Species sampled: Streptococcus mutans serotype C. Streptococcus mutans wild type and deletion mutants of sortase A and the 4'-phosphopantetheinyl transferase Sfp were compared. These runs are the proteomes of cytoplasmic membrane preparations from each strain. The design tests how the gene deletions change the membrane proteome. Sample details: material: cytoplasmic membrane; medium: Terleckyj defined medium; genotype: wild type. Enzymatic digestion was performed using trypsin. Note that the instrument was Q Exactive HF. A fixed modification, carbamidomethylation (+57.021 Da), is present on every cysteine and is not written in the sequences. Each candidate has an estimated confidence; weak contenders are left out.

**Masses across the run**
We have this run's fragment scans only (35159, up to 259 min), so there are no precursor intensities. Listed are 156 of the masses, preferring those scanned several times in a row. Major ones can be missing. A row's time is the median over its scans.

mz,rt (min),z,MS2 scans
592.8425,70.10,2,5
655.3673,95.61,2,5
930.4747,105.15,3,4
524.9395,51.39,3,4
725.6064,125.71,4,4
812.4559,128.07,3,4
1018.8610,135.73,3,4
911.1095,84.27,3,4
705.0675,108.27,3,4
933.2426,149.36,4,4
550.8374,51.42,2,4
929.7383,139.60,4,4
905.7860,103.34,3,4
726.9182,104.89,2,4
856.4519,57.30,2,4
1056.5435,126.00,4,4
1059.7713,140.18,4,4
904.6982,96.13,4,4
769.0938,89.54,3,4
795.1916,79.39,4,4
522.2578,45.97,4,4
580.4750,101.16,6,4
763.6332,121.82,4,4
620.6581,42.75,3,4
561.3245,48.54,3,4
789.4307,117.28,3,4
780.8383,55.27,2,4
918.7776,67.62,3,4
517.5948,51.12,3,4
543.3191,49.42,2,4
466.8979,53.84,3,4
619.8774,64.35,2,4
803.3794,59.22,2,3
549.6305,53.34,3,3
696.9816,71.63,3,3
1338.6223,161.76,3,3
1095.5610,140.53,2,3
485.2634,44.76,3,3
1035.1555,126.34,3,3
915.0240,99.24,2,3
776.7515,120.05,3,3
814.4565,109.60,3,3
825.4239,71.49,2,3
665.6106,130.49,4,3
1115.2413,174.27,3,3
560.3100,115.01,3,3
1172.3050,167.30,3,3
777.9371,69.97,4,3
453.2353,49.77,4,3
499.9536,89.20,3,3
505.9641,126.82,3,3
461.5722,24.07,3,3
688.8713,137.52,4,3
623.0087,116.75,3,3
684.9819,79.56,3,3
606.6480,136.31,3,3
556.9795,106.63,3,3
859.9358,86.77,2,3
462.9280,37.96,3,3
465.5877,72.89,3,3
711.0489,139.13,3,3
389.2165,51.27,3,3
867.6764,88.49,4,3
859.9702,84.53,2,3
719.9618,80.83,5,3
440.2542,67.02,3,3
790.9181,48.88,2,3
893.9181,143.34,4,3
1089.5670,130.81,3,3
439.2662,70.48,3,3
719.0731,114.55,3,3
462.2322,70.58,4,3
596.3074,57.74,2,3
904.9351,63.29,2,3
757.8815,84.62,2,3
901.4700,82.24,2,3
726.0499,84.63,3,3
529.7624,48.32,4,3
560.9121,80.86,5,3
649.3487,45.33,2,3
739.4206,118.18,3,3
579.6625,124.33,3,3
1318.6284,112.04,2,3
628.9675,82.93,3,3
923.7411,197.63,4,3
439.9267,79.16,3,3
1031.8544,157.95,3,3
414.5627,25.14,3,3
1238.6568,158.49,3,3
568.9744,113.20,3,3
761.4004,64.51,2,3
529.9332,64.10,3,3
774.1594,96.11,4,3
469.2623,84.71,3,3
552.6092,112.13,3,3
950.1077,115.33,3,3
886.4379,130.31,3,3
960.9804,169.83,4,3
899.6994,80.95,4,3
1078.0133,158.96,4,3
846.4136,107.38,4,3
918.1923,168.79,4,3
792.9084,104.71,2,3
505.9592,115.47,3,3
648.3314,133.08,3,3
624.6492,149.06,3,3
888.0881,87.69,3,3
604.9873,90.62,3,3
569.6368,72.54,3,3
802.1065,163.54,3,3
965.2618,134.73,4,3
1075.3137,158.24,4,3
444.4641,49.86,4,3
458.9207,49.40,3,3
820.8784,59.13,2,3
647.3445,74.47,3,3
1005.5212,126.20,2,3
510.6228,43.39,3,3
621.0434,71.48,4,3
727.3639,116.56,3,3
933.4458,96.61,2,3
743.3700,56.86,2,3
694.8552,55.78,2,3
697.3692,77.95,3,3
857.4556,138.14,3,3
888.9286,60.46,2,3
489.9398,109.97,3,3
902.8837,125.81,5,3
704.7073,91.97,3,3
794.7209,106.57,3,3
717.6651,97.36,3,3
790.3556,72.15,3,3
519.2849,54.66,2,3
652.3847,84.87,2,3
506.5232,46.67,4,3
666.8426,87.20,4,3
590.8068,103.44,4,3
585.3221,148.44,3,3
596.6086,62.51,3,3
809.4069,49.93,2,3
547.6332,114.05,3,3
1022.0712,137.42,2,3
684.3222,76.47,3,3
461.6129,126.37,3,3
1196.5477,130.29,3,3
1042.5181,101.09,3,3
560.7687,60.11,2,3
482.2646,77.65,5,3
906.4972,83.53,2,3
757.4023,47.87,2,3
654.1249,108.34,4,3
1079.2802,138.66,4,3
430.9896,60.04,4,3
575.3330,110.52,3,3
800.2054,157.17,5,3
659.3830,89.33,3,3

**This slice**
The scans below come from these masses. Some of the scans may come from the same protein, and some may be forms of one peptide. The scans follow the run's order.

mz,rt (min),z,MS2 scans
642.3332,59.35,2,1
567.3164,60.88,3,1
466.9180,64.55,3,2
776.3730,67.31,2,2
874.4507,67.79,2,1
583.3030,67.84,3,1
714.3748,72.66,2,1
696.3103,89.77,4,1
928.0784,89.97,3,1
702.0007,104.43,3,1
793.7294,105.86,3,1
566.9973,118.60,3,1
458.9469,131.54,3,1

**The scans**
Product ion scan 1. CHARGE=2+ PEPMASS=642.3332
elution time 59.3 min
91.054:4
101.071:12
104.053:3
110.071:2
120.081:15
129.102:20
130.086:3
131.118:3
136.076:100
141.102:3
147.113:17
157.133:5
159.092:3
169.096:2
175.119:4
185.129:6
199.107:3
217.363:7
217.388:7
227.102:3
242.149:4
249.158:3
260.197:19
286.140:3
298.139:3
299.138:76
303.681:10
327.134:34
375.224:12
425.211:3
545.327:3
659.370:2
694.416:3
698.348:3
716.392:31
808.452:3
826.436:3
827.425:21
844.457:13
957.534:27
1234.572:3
Peptide call: YYLQGNGIDLK
How sure: confident
From: UPF0297 protein SMU_2079c (SMU_2079c, Q8DRX7)
Ion assignments:
136.076 → immonium Y
299.138 → a2
327.134 → b2
716.392 → y7
957.534 → y9
827.425 → y8-NH3
129.102 → y1-H2O
260.197 → y2
147.113 → y1
844.457 → y8
375.224 → y3
101.071 → immonium Q
242.149 → internal LQ
130.086 → y1-NH3
826.436 → y8-H2O
545.327 → y5
286.140 → internal GID
659.370 → y6

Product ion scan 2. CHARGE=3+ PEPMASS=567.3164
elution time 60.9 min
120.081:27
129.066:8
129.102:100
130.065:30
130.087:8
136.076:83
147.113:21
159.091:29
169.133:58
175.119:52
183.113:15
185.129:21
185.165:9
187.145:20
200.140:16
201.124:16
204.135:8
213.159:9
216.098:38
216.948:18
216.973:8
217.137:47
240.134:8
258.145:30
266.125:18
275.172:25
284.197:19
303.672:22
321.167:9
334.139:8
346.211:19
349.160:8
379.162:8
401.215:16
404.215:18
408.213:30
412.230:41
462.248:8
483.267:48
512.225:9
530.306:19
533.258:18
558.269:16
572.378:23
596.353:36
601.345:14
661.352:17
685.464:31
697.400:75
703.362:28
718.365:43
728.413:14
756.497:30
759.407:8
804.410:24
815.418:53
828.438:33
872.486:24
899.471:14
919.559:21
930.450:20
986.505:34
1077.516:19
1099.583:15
Peptide call: IMKEVLSAMTLAHQK
How sure: probable
From: Serine/threonine-protein kinase StkP (pknB, A0AAX1K050)
Ion assignments:
129.102 → y1-H2O
697.400 → y6
483.267 → y4
217.137 → a2
412.230 → y3
596.353 → y5
986.505 → y9
828.438 → y7
258.145 → y2-NH3
275.172 → y2
872.486 → b8
147.113 → y1
1099.583 → y10
899.471 → y8
601.345 → b5
728.413 → y13²⁺
130.087 → y1-NH3
Apparently also in the isolation window: TNYAIILAAGK [z=2] - y2 204.135, b2 216.098, y4 346.211, b3 379.162, y6 572.378, y7 685.464, y8 756.497, y9 919.559

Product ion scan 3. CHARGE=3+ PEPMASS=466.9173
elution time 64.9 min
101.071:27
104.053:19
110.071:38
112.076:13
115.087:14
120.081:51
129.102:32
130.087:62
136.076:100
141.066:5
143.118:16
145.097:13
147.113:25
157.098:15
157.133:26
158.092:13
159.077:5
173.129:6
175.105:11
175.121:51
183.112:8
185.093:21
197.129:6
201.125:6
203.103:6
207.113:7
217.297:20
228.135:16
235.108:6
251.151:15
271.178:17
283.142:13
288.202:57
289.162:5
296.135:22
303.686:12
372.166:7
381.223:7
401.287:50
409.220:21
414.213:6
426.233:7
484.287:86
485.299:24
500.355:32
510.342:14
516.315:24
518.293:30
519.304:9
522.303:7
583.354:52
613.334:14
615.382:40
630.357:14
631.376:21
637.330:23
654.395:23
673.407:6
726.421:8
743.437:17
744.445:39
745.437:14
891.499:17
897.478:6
Peptide call: TTAAYFAYHILK
How sure: probable
From: UDP-N-acetylmuramoyl-L-alanyl-D-glutamate--L-lysine ligase (murE, Q8DST2)
Ion assignments:
136.076 → immonium Y
130.087 → y1-NH3
120.081 → immonium F
744.445 → y6
110.071 → immonium H
129.102 → y1-H2O
147.113 → y1
185.093 → b2-H2O
891.499 → y7
510.342 → y4
175.105 → a2
372.166 → internal AYH
673.407 → y5
203.103 → b2
414.213 → internal YHI
Apparently also in the isolation window: ASHLIDMNDIIR [z=3] - b2 159.077, y1 175.121, y2 288.202, b3 296.135, y3 401.287, b4 409.220, y4 516.315, b5 522.303, y5 630.357, b6 637.330

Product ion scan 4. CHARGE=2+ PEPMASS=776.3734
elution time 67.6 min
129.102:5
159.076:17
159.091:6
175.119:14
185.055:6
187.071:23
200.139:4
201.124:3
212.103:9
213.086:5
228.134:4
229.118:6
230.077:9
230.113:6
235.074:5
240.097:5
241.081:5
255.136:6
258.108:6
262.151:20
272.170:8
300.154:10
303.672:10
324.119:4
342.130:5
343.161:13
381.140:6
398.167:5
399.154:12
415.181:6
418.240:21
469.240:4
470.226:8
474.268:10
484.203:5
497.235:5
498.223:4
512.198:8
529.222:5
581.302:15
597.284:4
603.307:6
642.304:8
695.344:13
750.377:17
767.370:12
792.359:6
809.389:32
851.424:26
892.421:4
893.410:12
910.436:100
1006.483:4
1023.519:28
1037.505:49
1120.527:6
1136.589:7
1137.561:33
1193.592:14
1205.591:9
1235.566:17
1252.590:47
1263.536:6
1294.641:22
Peptide call: DAIDNLTNNYGVSR
How sure: confident
From: Serine/threonine-protein kinase StkP (pknB, A0AAX1K050)
Ion assignments:
910.436 → y8
1252.590 → y11
1137.561 → y10
809.389 → y7
1023.519 → y9
187.071 → b2
418.240 → y4
262.151 → y2
159.076 → a2
1235.566 → y11-NH3
581.302 → y5
175.119 → y1
343.161 → internal IDN
695.344 → y6
893.410 → y8-NH3
767.370 → parent-H2O²⁺
300.154 → b3
230.077 → internal DN
512.198 → b5-NH3
642.304 → b6
229.118 → internal ID
1120.527 → y10-NH3
792.359 → y7-NH3
415.181 → b4
529.222 → b5
1006.483 → y9-NH3
892.421 → y8-H2O
228.134 → internal NL
200.139 → internal NL-CO
201.124 → internal ID-CO
Apparently also in the isolation window: QETGVWTFETTPR [z=2] - b2 258.108, y2 272.170, y4 474.268, y5 603.307, y6 750.377, y7 851.424, y8 1037.505, y10 1193.592, y11 1294.641

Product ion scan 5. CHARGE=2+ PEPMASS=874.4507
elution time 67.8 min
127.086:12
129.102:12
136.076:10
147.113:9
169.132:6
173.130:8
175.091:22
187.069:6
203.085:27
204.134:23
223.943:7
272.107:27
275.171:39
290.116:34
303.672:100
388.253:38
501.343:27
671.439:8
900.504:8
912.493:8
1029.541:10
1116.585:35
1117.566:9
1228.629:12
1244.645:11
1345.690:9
Peptide call: AMSLTQSENDAVIIAGK
How sure: confident
From: UDP-N-acetylmuramoyl-L-alanyl-D-glutamate--L-lysine ligase (murE, Q8DST2)
Ion assignments:
275.171 → y3
388.253 → y4
1116.585 → y11
290.116 → b3
272.107 → b3-H2O
203.085 → b2
501.343 → y5
204.134 → y2
175.091 → a2
129.102 → y1-H2O
1244.645 → y12
1029.541 → y10
1345.690 → y13
147.113 → y1
900.504 → y9
671.439 → y7
187.069 → internal DA

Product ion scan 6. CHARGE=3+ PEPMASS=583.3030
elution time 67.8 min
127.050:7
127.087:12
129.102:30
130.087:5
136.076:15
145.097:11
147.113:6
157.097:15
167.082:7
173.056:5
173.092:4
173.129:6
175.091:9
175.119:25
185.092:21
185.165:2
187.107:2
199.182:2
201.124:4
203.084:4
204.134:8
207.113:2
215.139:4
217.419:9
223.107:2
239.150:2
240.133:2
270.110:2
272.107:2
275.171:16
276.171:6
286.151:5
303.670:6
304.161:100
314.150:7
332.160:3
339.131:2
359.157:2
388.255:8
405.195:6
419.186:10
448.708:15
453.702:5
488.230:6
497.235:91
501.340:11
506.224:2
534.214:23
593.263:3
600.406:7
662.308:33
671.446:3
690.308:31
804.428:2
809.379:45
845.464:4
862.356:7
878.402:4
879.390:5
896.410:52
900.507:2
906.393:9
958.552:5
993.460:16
The same neutral mass as scan 5, in a different charge state and at about the same time. Recurring here: scan 5's b2, y1, y2, y3, y4, y5, y7 and y9.
Peptide call: AMSLTQSENDAVIIAGK
How sure: probable
From: UDP-N-acetylmuramoyl-L-alanyl-D-glutamate--L-lysine ligase (murE, Q8DST2)
Ion assignments:
129.102 → y1-H2O
275.171 → y3
501.340 → y5
175.091 → a2
388.255 → y4
204.134 → y2
600.406 → y6
147.113 → y1
130.087 → y1-NH3
203.084 → b2
671.446 → y7
900.507 → y9
187.107 → y2-NH3
272.107 → b3-H2O

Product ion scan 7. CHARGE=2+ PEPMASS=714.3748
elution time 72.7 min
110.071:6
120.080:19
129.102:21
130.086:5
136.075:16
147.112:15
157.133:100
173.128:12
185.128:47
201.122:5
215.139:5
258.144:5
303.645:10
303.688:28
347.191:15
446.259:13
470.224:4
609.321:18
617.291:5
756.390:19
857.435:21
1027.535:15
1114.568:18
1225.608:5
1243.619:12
Peptide call: AIESGLTFYVAEK
How sure: confident
From: UDP-N-acetylmuramoyl-L-alanyl-D-glutamate--L-lysine ligase (murE, Q8DST2)
Ion assignments:
157.133 → a2
185.128 → b2
129.102 → y1-H2O
857.435 → y7
756.390 → y6
120.080 → immonium F
609.321 → y5
1114.568 → y10
136.075 → immonium Y
347.191 → y3
147.112 → y1
1027.535 → y9
446.259 → y4
1243.619 → y11
215.139 → internal LT
1225.608 → y11-H2O
258.144 → y2-H2O
130.086 → y1-NH3

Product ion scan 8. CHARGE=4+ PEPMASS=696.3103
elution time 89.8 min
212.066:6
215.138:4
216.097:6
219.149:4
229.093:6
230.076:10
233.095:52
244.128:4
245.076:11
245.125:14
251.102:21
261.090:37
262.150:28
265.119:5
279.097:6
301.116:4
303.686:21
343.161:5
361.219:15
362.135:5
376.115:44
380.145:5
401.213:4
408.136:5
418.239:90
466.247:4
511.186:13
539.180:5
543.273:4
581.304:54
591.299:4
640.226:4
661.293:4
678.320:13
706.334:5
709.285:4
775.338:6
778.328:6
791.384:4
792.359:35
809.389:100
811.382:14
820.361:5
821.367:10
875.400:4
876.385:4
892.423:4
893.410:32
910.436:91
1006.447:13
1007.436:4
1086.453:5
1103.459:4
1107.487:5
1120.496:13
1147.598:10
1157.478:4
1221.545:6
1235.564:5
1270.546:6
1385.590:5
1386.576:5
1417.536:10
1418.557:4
Relative to scan 4, this peptide measures about 1230.48 Da heavier. The peaks in common include scan 4's y2, y4, y5, y7 and y8.
Peptide call: MEDYTGQDYKDAIDNLTNNYGVSR
How sure: probable
From: Serine/threonine-protein kinase StkP (pknB, A0AAX1K050)
Ion assignments:
809.389 → y7
910.436 → y8
418.239 → y4
581.304 → y5
233.095 → a2
376.115 → b3
261.090 → b2
792.359 → y7-NH3
893.410 → y8-NH3
262.150 → y2
251.102 → internal DY-CO
361.219 → y3
245.125 → y2-NH3
511.186 → a4
678.320 → y6-NH3
245.076 → internal ED
230.076 → internal DN
279.097 → internal DY
216.097 → internal TN
229.093 → internal NN
380.145 → internal DYT
539.180 → b4
1235.564 → y11-NH3
362.135 → internal DYT-H2O
408.136 → internal EDY
343.161 → internal IDN
265.119 → internal YT
301.116 → internal GQD
401.213 → y4-NH3
640.226 → b5
892.423 → y8-H2O
709.285 → b12²⁺
215.138 → internal LT
244.128 → internal KD
791.384 → y7-H2O

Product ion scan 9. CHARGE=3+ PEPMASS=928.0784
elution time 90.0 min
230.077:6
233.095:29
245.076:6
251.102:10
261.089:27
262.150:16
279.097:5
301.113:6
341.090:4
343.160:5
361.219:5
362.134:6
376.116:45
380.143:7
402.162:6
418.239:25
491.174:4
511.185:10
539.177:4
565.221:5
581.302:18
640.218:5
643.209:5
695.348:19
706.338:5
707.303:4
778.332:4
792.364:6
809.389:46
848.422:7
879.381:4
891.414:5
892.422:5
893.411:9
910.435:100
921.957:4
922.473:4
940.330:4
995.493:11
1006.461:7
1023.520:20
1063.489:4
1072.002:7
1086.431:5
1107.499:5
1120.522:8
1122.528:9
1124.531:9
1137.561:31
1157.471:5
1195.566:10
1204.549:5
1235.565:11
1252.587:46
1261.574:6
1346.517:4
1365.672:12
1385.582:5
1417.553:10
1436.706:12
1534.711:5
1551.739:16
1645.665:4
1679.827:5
Same neutral mass as scan 8, at another charge and at about the same time. Shared peaks include scan 8's b3, b4, y2, y3, y4, y5, y7 and y8.
Peptide call: MEDYTGQDYKDAIDNLTNNYGVSR
How sure: confident
From: Serine/threonine-protein kinase StkP (pknB, A0AAX1K050)
Ion assignments:
910.435 → y8
809.389 → y7
1252.587 → y11
376.116 → b3
1137.561 → y10
233.095 → a2
261.089 → b2
418.239 → y4
1023.520 → y9
695.348 → y6
581.302 → y5
1551.739 → y14
262.150 → y2
1365.672 → y12
1436.706 → y13
1235.565 → y11-NH3
511.185 → a4
1417.553 → b12
251.102 → internal DY-CO
893.411 → y8-NH3
1122.528 → y20²⁺
380.143 → internal DYT
1072.002 → y19²⁺
1261.574 → y22²⁺
362.134 → internal DYT-H2O
402.162 → internal TGQD
792.364 → y7-NH3
301.113 → internal GQD
230.077 → internal DN
245.076 → internal ED
1679.827 → y15
279.097 → internal DY
1534.711 → y14-NH3
892.422 → y8-H2O
343.160 → internal IDN
361.219 → y3
1063.489 → y19-NH3²⁺
1645.665 → b14
1346.517 → b11
940.330 → b8
539.177 → b4
921.957 → y16²⁺

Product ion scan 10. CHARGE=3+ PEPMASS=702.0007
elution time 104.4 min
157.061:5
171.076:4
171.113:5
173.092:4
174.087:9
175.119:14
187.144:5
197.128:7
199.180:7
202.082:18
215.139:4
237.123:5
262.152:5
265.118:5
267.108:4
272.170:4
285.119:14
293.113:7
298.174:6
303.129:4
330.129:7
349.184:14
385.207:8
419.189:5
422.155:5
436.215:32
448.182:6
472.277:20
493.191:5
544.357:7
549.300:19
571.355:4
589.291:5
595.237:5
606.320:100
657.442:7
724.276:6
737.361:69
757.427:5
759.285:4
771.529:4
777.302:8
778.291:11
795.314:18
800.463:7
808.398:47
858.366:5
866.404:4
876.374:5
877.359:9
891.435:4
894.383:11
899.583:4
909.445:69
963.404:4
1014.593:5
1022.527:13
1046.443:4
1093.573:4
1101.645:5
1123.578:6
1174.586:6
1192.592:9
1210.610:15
Peptide call: NSTYEEAVSTLTAMGISSSR
How sure: confident
From: Serine/threonine-protein kinase StkP (pknB, A0AAX1K050)
Ion assignments:
606.320 → y6
737.361 → y7
909.445 → y9
808.398 → y8
436.215 → y4
549.300 → y5
202.082 → b2
795.314 → b7
1210.610 → y12
349.184 → y3
175.119 → y1
285.119 → b3-H2O
1022.527 → y10
778.291 → b7-NH3
894.383 → b8
174.087 → a2
877.359 → b8-NH3
1192.592 → y12-H2O
777.302 → b7-H2O
293.113 → internal YE
330.129 → internal EEA
197.128 → internal TL-H2O
1123.578 → y11
448.182 → b4-H2O
724.276 → b6
876.374 → b8-H2O
265.118 → internal TY
187.144 → internal TL-CO
171.113 → internal AV
422.155 → internal YEE
589.291 → y6-NH3
493.191 → internal YEEA
419.189 → y4-NH3
262.152 → y2
237.123 → internal TY-CO
595.237 → b5
963.404 → b9-H2O
173.092 → internal TA
303.129 → b3
215.139 → internal TL
891.435 → y9-H2O

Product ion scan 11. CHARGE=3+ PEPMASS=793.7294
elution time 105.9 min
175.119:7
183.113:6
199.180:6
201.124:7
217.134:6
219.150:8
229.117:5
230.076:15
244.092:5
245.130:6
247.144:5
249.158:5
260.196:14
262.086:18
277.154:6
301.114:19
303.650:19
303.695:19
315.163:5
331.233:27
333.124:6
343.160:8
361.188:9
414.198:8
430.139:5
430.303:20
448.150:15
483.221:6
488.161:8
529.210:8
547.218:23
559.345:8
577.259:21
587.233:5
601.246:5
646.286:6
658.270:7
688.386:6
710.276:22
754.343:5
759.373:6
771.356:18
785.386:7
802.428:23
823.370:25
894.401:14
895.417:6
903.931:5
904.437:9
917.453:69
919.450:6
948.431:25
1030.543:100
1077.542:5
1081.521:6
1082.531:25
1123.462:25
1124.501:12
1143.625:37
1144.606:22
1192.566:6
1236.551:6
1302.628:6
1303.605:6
Peptide call: GGM(ox)ADVYLANDLILDNEEVAIK
How sure: confident
From: Serine/threonine-protein kinase StkP (pknB, A0AAX1K050)
Ion assignments:
1030.543 → y9
917.453 → y8
1143.625 → y10
331.233 → y3
1123.462 → b11
823.370 → b8
802.428 → y7
547.218 → b6
710.276 → b7
430.303 → y4
301.114 → internal AND
262.086 → b3
230.076 → internal ND
448.150 → b5
894.401 → b9
260.196 → y2
414.198 → internal LAND
343.160 → internal NDL
559.345 → y5
488.161 → internal DNEE
529.210 → b6-H2O
201.124 → internal DL-CO
333.124 → b4
688.386 → y6
1236.551 → b12
277.154 → internal YL
646.286 → b7-CH4SO
483.221 → b6-CH4SO
430.139 → b5-H2O
249.158 → internal YL-CO
244.092 → internal NE
229.117 → internal DL

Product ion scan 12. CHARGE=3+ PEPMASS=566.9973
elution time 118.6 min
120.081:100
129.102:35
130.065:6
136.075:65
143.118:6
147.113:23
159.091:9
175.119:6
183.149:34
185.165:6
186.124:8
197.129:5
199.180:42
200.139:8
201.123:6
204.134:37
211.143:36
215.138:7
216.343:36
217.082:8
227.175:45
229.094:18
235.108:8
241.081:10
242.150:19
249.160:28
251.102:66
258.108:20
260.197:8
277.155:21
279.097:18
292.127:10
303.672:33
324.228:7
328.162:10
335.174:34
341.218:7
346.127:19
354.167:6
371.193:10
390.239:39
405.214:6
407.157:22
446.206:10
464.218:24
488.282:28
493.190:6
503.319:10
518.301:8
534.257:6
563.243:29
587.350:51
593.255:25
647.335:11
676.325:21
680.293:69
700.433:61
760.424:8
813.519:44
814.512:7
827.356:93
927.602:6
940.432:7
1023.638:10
Peptide call: DYQVGIPLILVNNIK
How sure: confident
From: UDP-N-acetylmuramoyl-L-alanyl-D-glutamate--L-lysine ligase (murE, Q8DST2)
Ion assignments:
251.102 → a2
136.075 → immonium Y
700.433 → y6
587.350 → y5
813.519 → y7
129.102 → y1-H2O
563.243 → b5
488.282 → y4
147.113 → y1
407.157 → b3
676.325 → b6
279.097 → b2
328.162 → internal VNN
260.197 → y2
324.228 → internal IPL
Apparently also in the isolation window: ILYLQEIFSEEMGK [z=3] - y2 204.134, b2 227.175, y3 335.174, b3 390.239, y4 464.218, b4 503.319, y5 593.255, y6 680.293, b6 760.424, y7 827.356

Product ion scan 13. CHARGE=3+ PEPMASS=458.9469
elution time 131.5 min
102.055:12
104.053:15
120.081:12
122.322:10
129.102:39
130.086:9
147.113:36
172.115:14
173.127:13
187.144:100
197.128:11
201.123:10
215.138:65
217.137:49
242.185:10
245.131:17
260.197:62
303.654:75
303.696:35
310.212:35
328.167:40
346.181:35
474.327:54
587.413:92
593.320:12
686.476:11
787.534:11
Peptide call: MITIETVLTILK
How sure: confident
From: UDP-N-acetylmuramoyl-L-alanyl-D-glutamate--L-lysine ligase (murE, Q8DST2)
Ion assignments:
187.144 → y3²⁺
587.413 → y5
215.138 → internal IT
260.197 → y2
474.327 → y4
217.137 → a2
328.167 → b3-H2O
129.102 → y1-H2O
147.113 → y1
346.181 → b3
245.131 → b2
104.053 → immonium M
173.127 → internal TV-CO
102.055 → immonium E
787.534 → y7
197.128 → internal IT-H2O
686.476 → y6
242.185 → y2-H2O
201.123 → internal TV
130.086 → y1-NH3

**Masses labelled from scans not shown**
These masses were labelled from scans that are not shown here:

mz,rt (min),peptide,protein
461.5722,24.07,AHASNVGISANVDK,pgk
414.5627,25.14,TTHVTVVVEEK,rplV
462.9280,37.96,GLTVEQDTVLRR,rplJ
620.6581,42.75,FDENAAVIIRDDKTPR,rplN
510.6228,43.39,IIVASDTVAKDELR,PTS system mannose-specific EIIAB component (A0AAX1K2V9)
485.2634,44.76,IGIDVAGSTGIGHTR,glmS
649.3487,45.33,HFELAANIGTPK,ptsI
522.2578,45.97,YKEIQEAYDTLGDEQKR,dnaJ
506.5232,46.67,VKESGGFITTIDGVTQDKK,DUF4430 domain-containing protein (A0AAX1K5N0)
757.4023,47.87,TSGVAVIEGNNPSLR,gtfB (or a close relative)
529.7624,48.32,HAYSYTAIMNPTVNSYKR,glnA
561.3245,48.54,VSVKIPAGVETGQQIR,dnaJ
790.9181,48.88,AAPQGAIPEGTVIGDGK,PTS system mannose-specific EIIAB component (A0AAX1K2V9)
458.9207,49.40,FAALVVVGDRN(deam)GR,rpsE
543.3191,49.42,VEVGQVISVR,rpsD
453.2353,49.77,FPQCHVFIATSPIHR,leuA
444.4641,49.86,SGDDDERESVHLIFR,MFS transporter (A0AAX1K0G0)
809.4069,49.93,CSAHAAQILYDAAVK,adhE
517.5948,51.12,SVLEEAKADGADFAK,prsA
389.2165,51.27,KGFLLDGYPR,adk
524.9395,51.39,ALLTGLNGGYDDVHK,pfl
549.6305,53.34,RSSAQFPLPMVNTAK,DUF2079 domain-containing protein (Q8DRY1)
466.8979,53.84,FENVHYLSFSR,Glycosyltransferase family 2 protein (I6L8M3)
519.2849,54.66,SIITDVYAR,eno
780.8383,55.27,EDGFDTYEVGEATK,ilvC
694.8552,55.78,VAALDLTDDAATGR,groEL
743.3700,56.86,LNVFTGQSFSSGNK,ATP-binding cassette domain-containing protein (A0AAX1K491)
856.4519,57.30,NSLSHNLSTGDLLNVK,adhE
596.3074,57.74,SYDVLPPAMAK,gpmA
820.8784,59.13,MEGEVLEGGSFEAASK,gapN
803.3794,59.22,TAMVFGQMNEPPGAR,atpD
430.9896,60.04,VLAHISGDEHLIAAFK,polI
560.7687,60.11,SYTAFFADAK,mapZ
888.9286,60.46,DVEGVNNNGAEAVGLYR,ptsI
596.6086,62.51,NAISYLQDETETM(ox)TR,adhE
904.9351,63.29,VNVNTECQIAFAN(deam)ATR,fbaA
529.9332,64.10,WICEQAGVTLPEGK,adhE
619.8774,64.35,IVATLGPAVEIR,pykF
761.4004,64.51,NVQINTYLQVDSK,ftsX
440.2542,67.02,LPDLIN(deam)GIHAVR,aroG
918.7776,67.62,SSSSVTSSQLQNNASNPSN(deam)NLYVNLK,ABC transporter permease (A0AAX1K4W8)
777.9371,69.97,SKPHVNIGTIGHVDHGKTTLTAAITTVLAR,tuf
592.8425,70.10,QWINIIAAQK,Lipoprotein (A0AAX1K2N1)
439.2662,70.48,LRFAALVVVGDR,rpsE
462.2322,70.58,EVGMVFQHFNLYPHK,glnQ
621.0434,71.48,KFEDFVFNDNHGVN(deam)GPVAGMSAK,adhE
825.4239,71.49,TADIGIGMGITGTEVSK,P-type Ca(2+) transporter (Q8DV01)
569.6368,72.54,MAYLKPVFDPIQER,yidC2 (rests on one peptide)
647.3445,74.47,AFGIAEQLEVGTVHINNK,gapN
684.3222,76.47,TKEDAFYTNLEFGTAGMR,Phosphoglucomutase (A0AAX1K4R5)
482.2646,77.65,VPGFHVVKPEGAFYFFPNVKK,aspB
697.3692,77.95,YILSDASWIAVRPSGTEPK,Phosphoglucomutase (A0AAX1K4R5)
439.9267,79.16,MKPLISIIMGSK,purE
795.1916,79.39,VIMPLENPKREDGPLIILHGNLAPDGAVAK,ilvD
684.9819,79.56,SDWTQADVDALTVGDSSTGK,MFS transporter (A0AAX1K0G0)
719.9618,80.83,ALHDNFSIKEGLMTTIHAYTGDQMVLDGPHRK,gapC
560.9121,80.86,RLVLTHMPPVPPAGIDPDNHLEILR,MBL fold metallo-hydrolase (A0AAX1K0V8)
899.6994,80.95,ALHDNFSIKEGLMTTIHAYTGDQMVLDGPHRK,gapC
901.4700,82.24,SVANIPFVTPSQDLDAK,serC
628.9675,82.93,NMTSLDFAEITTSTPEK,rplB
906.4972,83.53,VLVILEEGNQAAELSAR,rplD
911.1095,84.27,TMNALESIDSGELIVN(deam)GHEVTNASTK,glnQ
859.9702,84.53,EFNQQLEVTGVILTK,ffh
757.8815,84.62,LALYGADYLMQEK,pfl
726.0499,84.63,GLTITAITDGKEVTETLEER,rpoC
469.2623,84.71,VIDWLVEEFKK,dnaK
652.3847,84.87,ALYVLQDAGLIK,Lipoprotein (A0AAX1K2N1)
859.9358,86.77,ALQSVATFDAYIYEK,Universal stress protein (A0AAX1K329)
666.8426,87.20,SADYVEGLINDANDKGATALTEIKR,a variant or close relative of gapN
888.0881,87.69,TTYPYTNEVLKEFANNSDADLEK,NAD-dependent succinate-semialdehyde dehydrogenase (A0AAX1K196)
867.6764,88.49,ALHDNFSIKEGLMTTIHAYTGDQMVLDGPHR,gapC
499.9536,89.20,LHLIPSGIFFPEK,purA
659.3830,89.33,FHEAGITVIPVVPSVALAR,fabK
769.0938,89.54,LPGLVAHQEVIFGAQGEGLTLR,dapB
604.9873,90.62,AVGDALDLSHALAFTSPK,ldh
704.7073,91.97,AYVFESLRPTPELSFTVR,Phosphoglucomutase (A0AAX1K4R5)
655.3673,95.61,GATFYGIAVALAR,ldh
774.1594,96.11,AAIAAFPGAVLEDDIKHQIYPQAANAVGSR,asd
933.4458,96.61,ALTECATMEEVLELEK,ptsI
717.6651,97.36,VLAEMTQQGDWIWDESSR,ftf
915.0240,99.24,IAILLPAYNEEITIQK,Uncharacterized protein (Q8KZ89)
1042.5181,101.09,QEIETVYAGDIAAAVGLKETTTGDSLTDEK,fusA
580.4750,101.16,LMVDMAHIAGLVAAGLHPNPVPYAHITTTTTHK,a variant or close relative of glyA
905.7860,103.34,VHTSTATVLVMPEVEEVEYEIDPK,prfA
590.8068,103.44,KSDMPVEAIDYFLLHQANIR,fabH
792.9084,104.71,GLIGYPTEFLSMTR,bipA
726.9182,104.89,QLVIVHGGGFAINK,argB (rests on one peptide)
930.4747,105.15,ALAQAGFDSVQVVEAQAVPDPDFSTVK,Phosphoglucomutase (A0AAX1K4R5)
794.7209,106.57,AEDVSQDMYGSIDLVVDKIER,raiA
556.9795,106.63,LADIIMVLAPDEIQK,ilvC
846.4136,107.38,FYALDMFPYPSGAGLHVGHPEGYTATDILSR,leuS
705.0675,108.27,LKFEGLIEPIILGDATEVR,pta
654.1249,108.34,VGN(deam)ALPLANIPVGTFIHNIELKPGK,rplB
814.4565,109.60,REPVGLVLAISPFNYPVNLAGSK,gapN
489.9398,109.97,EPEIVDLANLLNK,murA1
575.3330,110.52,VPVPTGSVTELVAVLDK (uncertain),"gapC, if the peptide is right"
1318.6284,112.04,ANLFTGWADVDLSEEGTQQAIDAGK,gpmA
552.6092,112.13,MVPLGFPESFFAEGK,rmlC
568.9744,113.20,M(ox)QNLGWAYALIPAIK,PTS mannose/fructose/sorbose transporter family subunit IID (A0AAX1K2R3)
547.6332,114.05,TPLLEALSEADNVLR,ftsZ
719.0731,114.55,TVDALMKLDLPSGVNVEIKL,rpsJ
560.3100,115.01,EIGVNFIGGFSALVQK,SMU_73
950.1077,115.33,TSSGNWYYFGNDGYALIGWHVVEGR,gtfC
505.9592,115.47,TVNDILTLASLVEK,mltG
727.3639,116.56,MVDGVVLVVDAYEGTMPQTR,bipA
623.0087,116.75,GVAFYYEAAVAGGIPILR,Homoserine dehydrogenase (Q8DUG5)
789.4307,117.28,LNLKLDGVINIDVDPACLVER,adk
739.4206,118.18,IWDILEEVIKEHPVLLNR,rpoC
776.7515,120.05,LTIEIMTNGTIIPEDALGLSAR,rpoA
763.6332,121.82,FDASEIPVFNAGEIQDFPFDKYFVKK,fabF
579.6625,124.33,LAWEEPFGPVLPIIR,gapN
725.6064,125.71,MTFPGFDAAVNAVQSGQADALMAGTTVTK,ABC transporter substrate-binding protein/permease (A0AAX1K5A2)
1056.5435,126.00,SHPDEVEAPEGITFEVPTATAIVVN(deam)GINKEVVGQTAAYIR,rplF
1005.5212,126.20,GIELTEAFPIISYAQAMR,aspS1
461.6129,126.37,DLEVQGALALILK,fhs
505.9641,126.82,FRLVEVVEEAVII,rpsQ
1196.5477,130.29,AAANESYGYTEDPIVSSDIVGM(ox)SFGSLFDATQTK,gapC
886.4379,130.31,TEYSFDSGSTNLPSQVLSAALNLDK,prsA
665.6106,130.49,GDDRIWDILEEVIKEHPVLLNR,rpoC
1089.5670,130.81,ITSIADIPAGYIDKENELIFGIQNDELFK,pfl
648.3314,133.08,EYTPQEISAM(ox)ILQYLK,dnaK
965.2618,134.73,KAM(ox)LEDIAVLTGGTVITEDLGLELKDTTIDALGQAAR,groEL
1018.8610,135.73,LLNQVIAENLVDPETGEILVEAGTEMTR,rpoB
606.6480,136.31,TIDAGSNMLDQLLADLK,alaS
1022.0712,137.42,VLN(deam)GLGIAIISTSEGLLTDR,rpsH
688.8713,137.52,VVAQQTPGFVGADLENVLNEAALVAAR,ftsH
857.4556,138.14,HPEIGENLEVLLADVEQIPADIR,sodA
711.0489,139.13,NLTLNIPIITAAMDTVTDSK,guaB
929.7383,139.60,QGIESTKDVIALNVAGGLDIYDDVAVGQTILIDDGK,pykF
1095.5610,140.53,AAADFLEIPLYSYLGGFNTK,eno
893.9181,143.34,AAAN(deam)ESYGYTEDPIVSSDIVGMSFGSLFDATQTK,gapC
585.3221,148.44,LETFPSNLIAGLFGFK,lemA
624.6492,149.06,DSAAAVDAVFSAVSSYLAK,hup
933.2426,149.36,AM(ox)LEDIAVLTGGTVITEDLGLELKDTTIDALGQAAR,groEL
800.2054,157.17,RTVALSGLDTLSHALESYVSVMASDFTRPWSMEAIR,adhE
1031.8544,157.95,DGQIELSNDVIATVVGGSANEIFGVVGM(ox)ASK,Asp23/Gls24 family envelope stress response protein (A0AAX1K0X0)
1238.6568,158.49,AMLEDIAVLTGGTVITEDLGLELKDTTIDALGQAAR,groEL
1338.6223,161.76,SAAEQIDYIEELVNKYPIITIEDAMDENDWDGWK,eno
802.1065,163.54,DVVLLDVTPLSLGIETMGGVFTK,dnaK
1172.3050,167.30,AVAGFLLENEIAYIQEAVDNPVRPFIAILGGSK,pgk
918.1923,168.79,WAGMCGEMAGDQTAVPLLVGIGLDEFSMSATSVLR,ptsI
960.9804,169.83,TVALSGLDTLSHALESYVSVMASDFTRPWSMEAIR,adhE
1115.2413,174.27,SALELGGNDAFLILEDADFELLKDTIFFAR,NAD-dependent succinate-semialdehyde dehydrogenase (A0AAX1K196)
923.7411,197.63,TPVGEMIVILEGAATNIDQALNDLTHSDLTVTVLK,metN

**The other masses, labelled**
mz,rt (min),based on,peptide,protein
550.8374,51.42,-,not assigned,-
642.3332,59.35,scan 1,YYLQGNGIDLK,SMU_2079c
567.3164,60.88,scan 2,IMKEVLSAMTLAHQK,pknB
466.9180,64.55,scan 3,TTAAYFAYHILK,murE
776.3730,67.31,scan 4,DAIDNLTNNYGVSR,pknB
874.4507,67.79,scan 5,AMSLTQSENDAVIIAGK,murE
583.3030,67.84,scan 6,AMSLTQSENDAVIIAGK,murE
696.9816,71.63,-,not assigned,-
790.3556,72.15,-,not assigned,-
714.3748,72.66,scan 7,AIESGLTFYVAEK,murE
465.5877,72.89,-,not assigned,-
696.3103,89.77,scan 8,MEDYTGQDYKDAIDNLTNNYGVSR,pknB
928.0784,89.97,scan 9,MEDYTGQDYKDAIDNLTNNYGVSR,pknB
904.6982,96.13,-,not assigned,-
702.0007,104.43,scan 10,NSTYEEAVSTLTAMGISSSR,pknB
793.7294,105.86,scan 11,GGM(ox)ADVYLANDLILDNEEVAIK,pknB
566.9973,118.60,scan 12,DYQVGIPLILVNNIK,murE
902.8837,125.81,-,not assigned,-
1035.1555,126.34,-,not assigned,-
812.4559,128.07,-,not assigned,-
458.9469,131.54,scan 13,MITIETVLTILK,murE
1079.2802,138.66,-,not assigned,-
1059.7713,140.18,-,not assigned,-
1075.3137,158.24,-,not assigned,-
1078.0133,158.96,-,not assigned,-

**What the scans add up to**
- Scans 2, 4, 8, 9, 10 and 11: 5 peptides of Serine/threonine-protein kinase StkP (pknB, A0AAX1K050). These scans cover residues 21-42, 116-130, 439-462 and 513-532 of its 616 residues.
- Scans 3, 5, 6, 7, 12 and 13: 5 peptides of UDP-N-acetylmuramoyl-L-alanyl-D-glutamate--L-lysine ligase (murE, Q8DST2). These scans cover residues 1-12, 68-95, 125-136 and 441-457 of its 483 residues.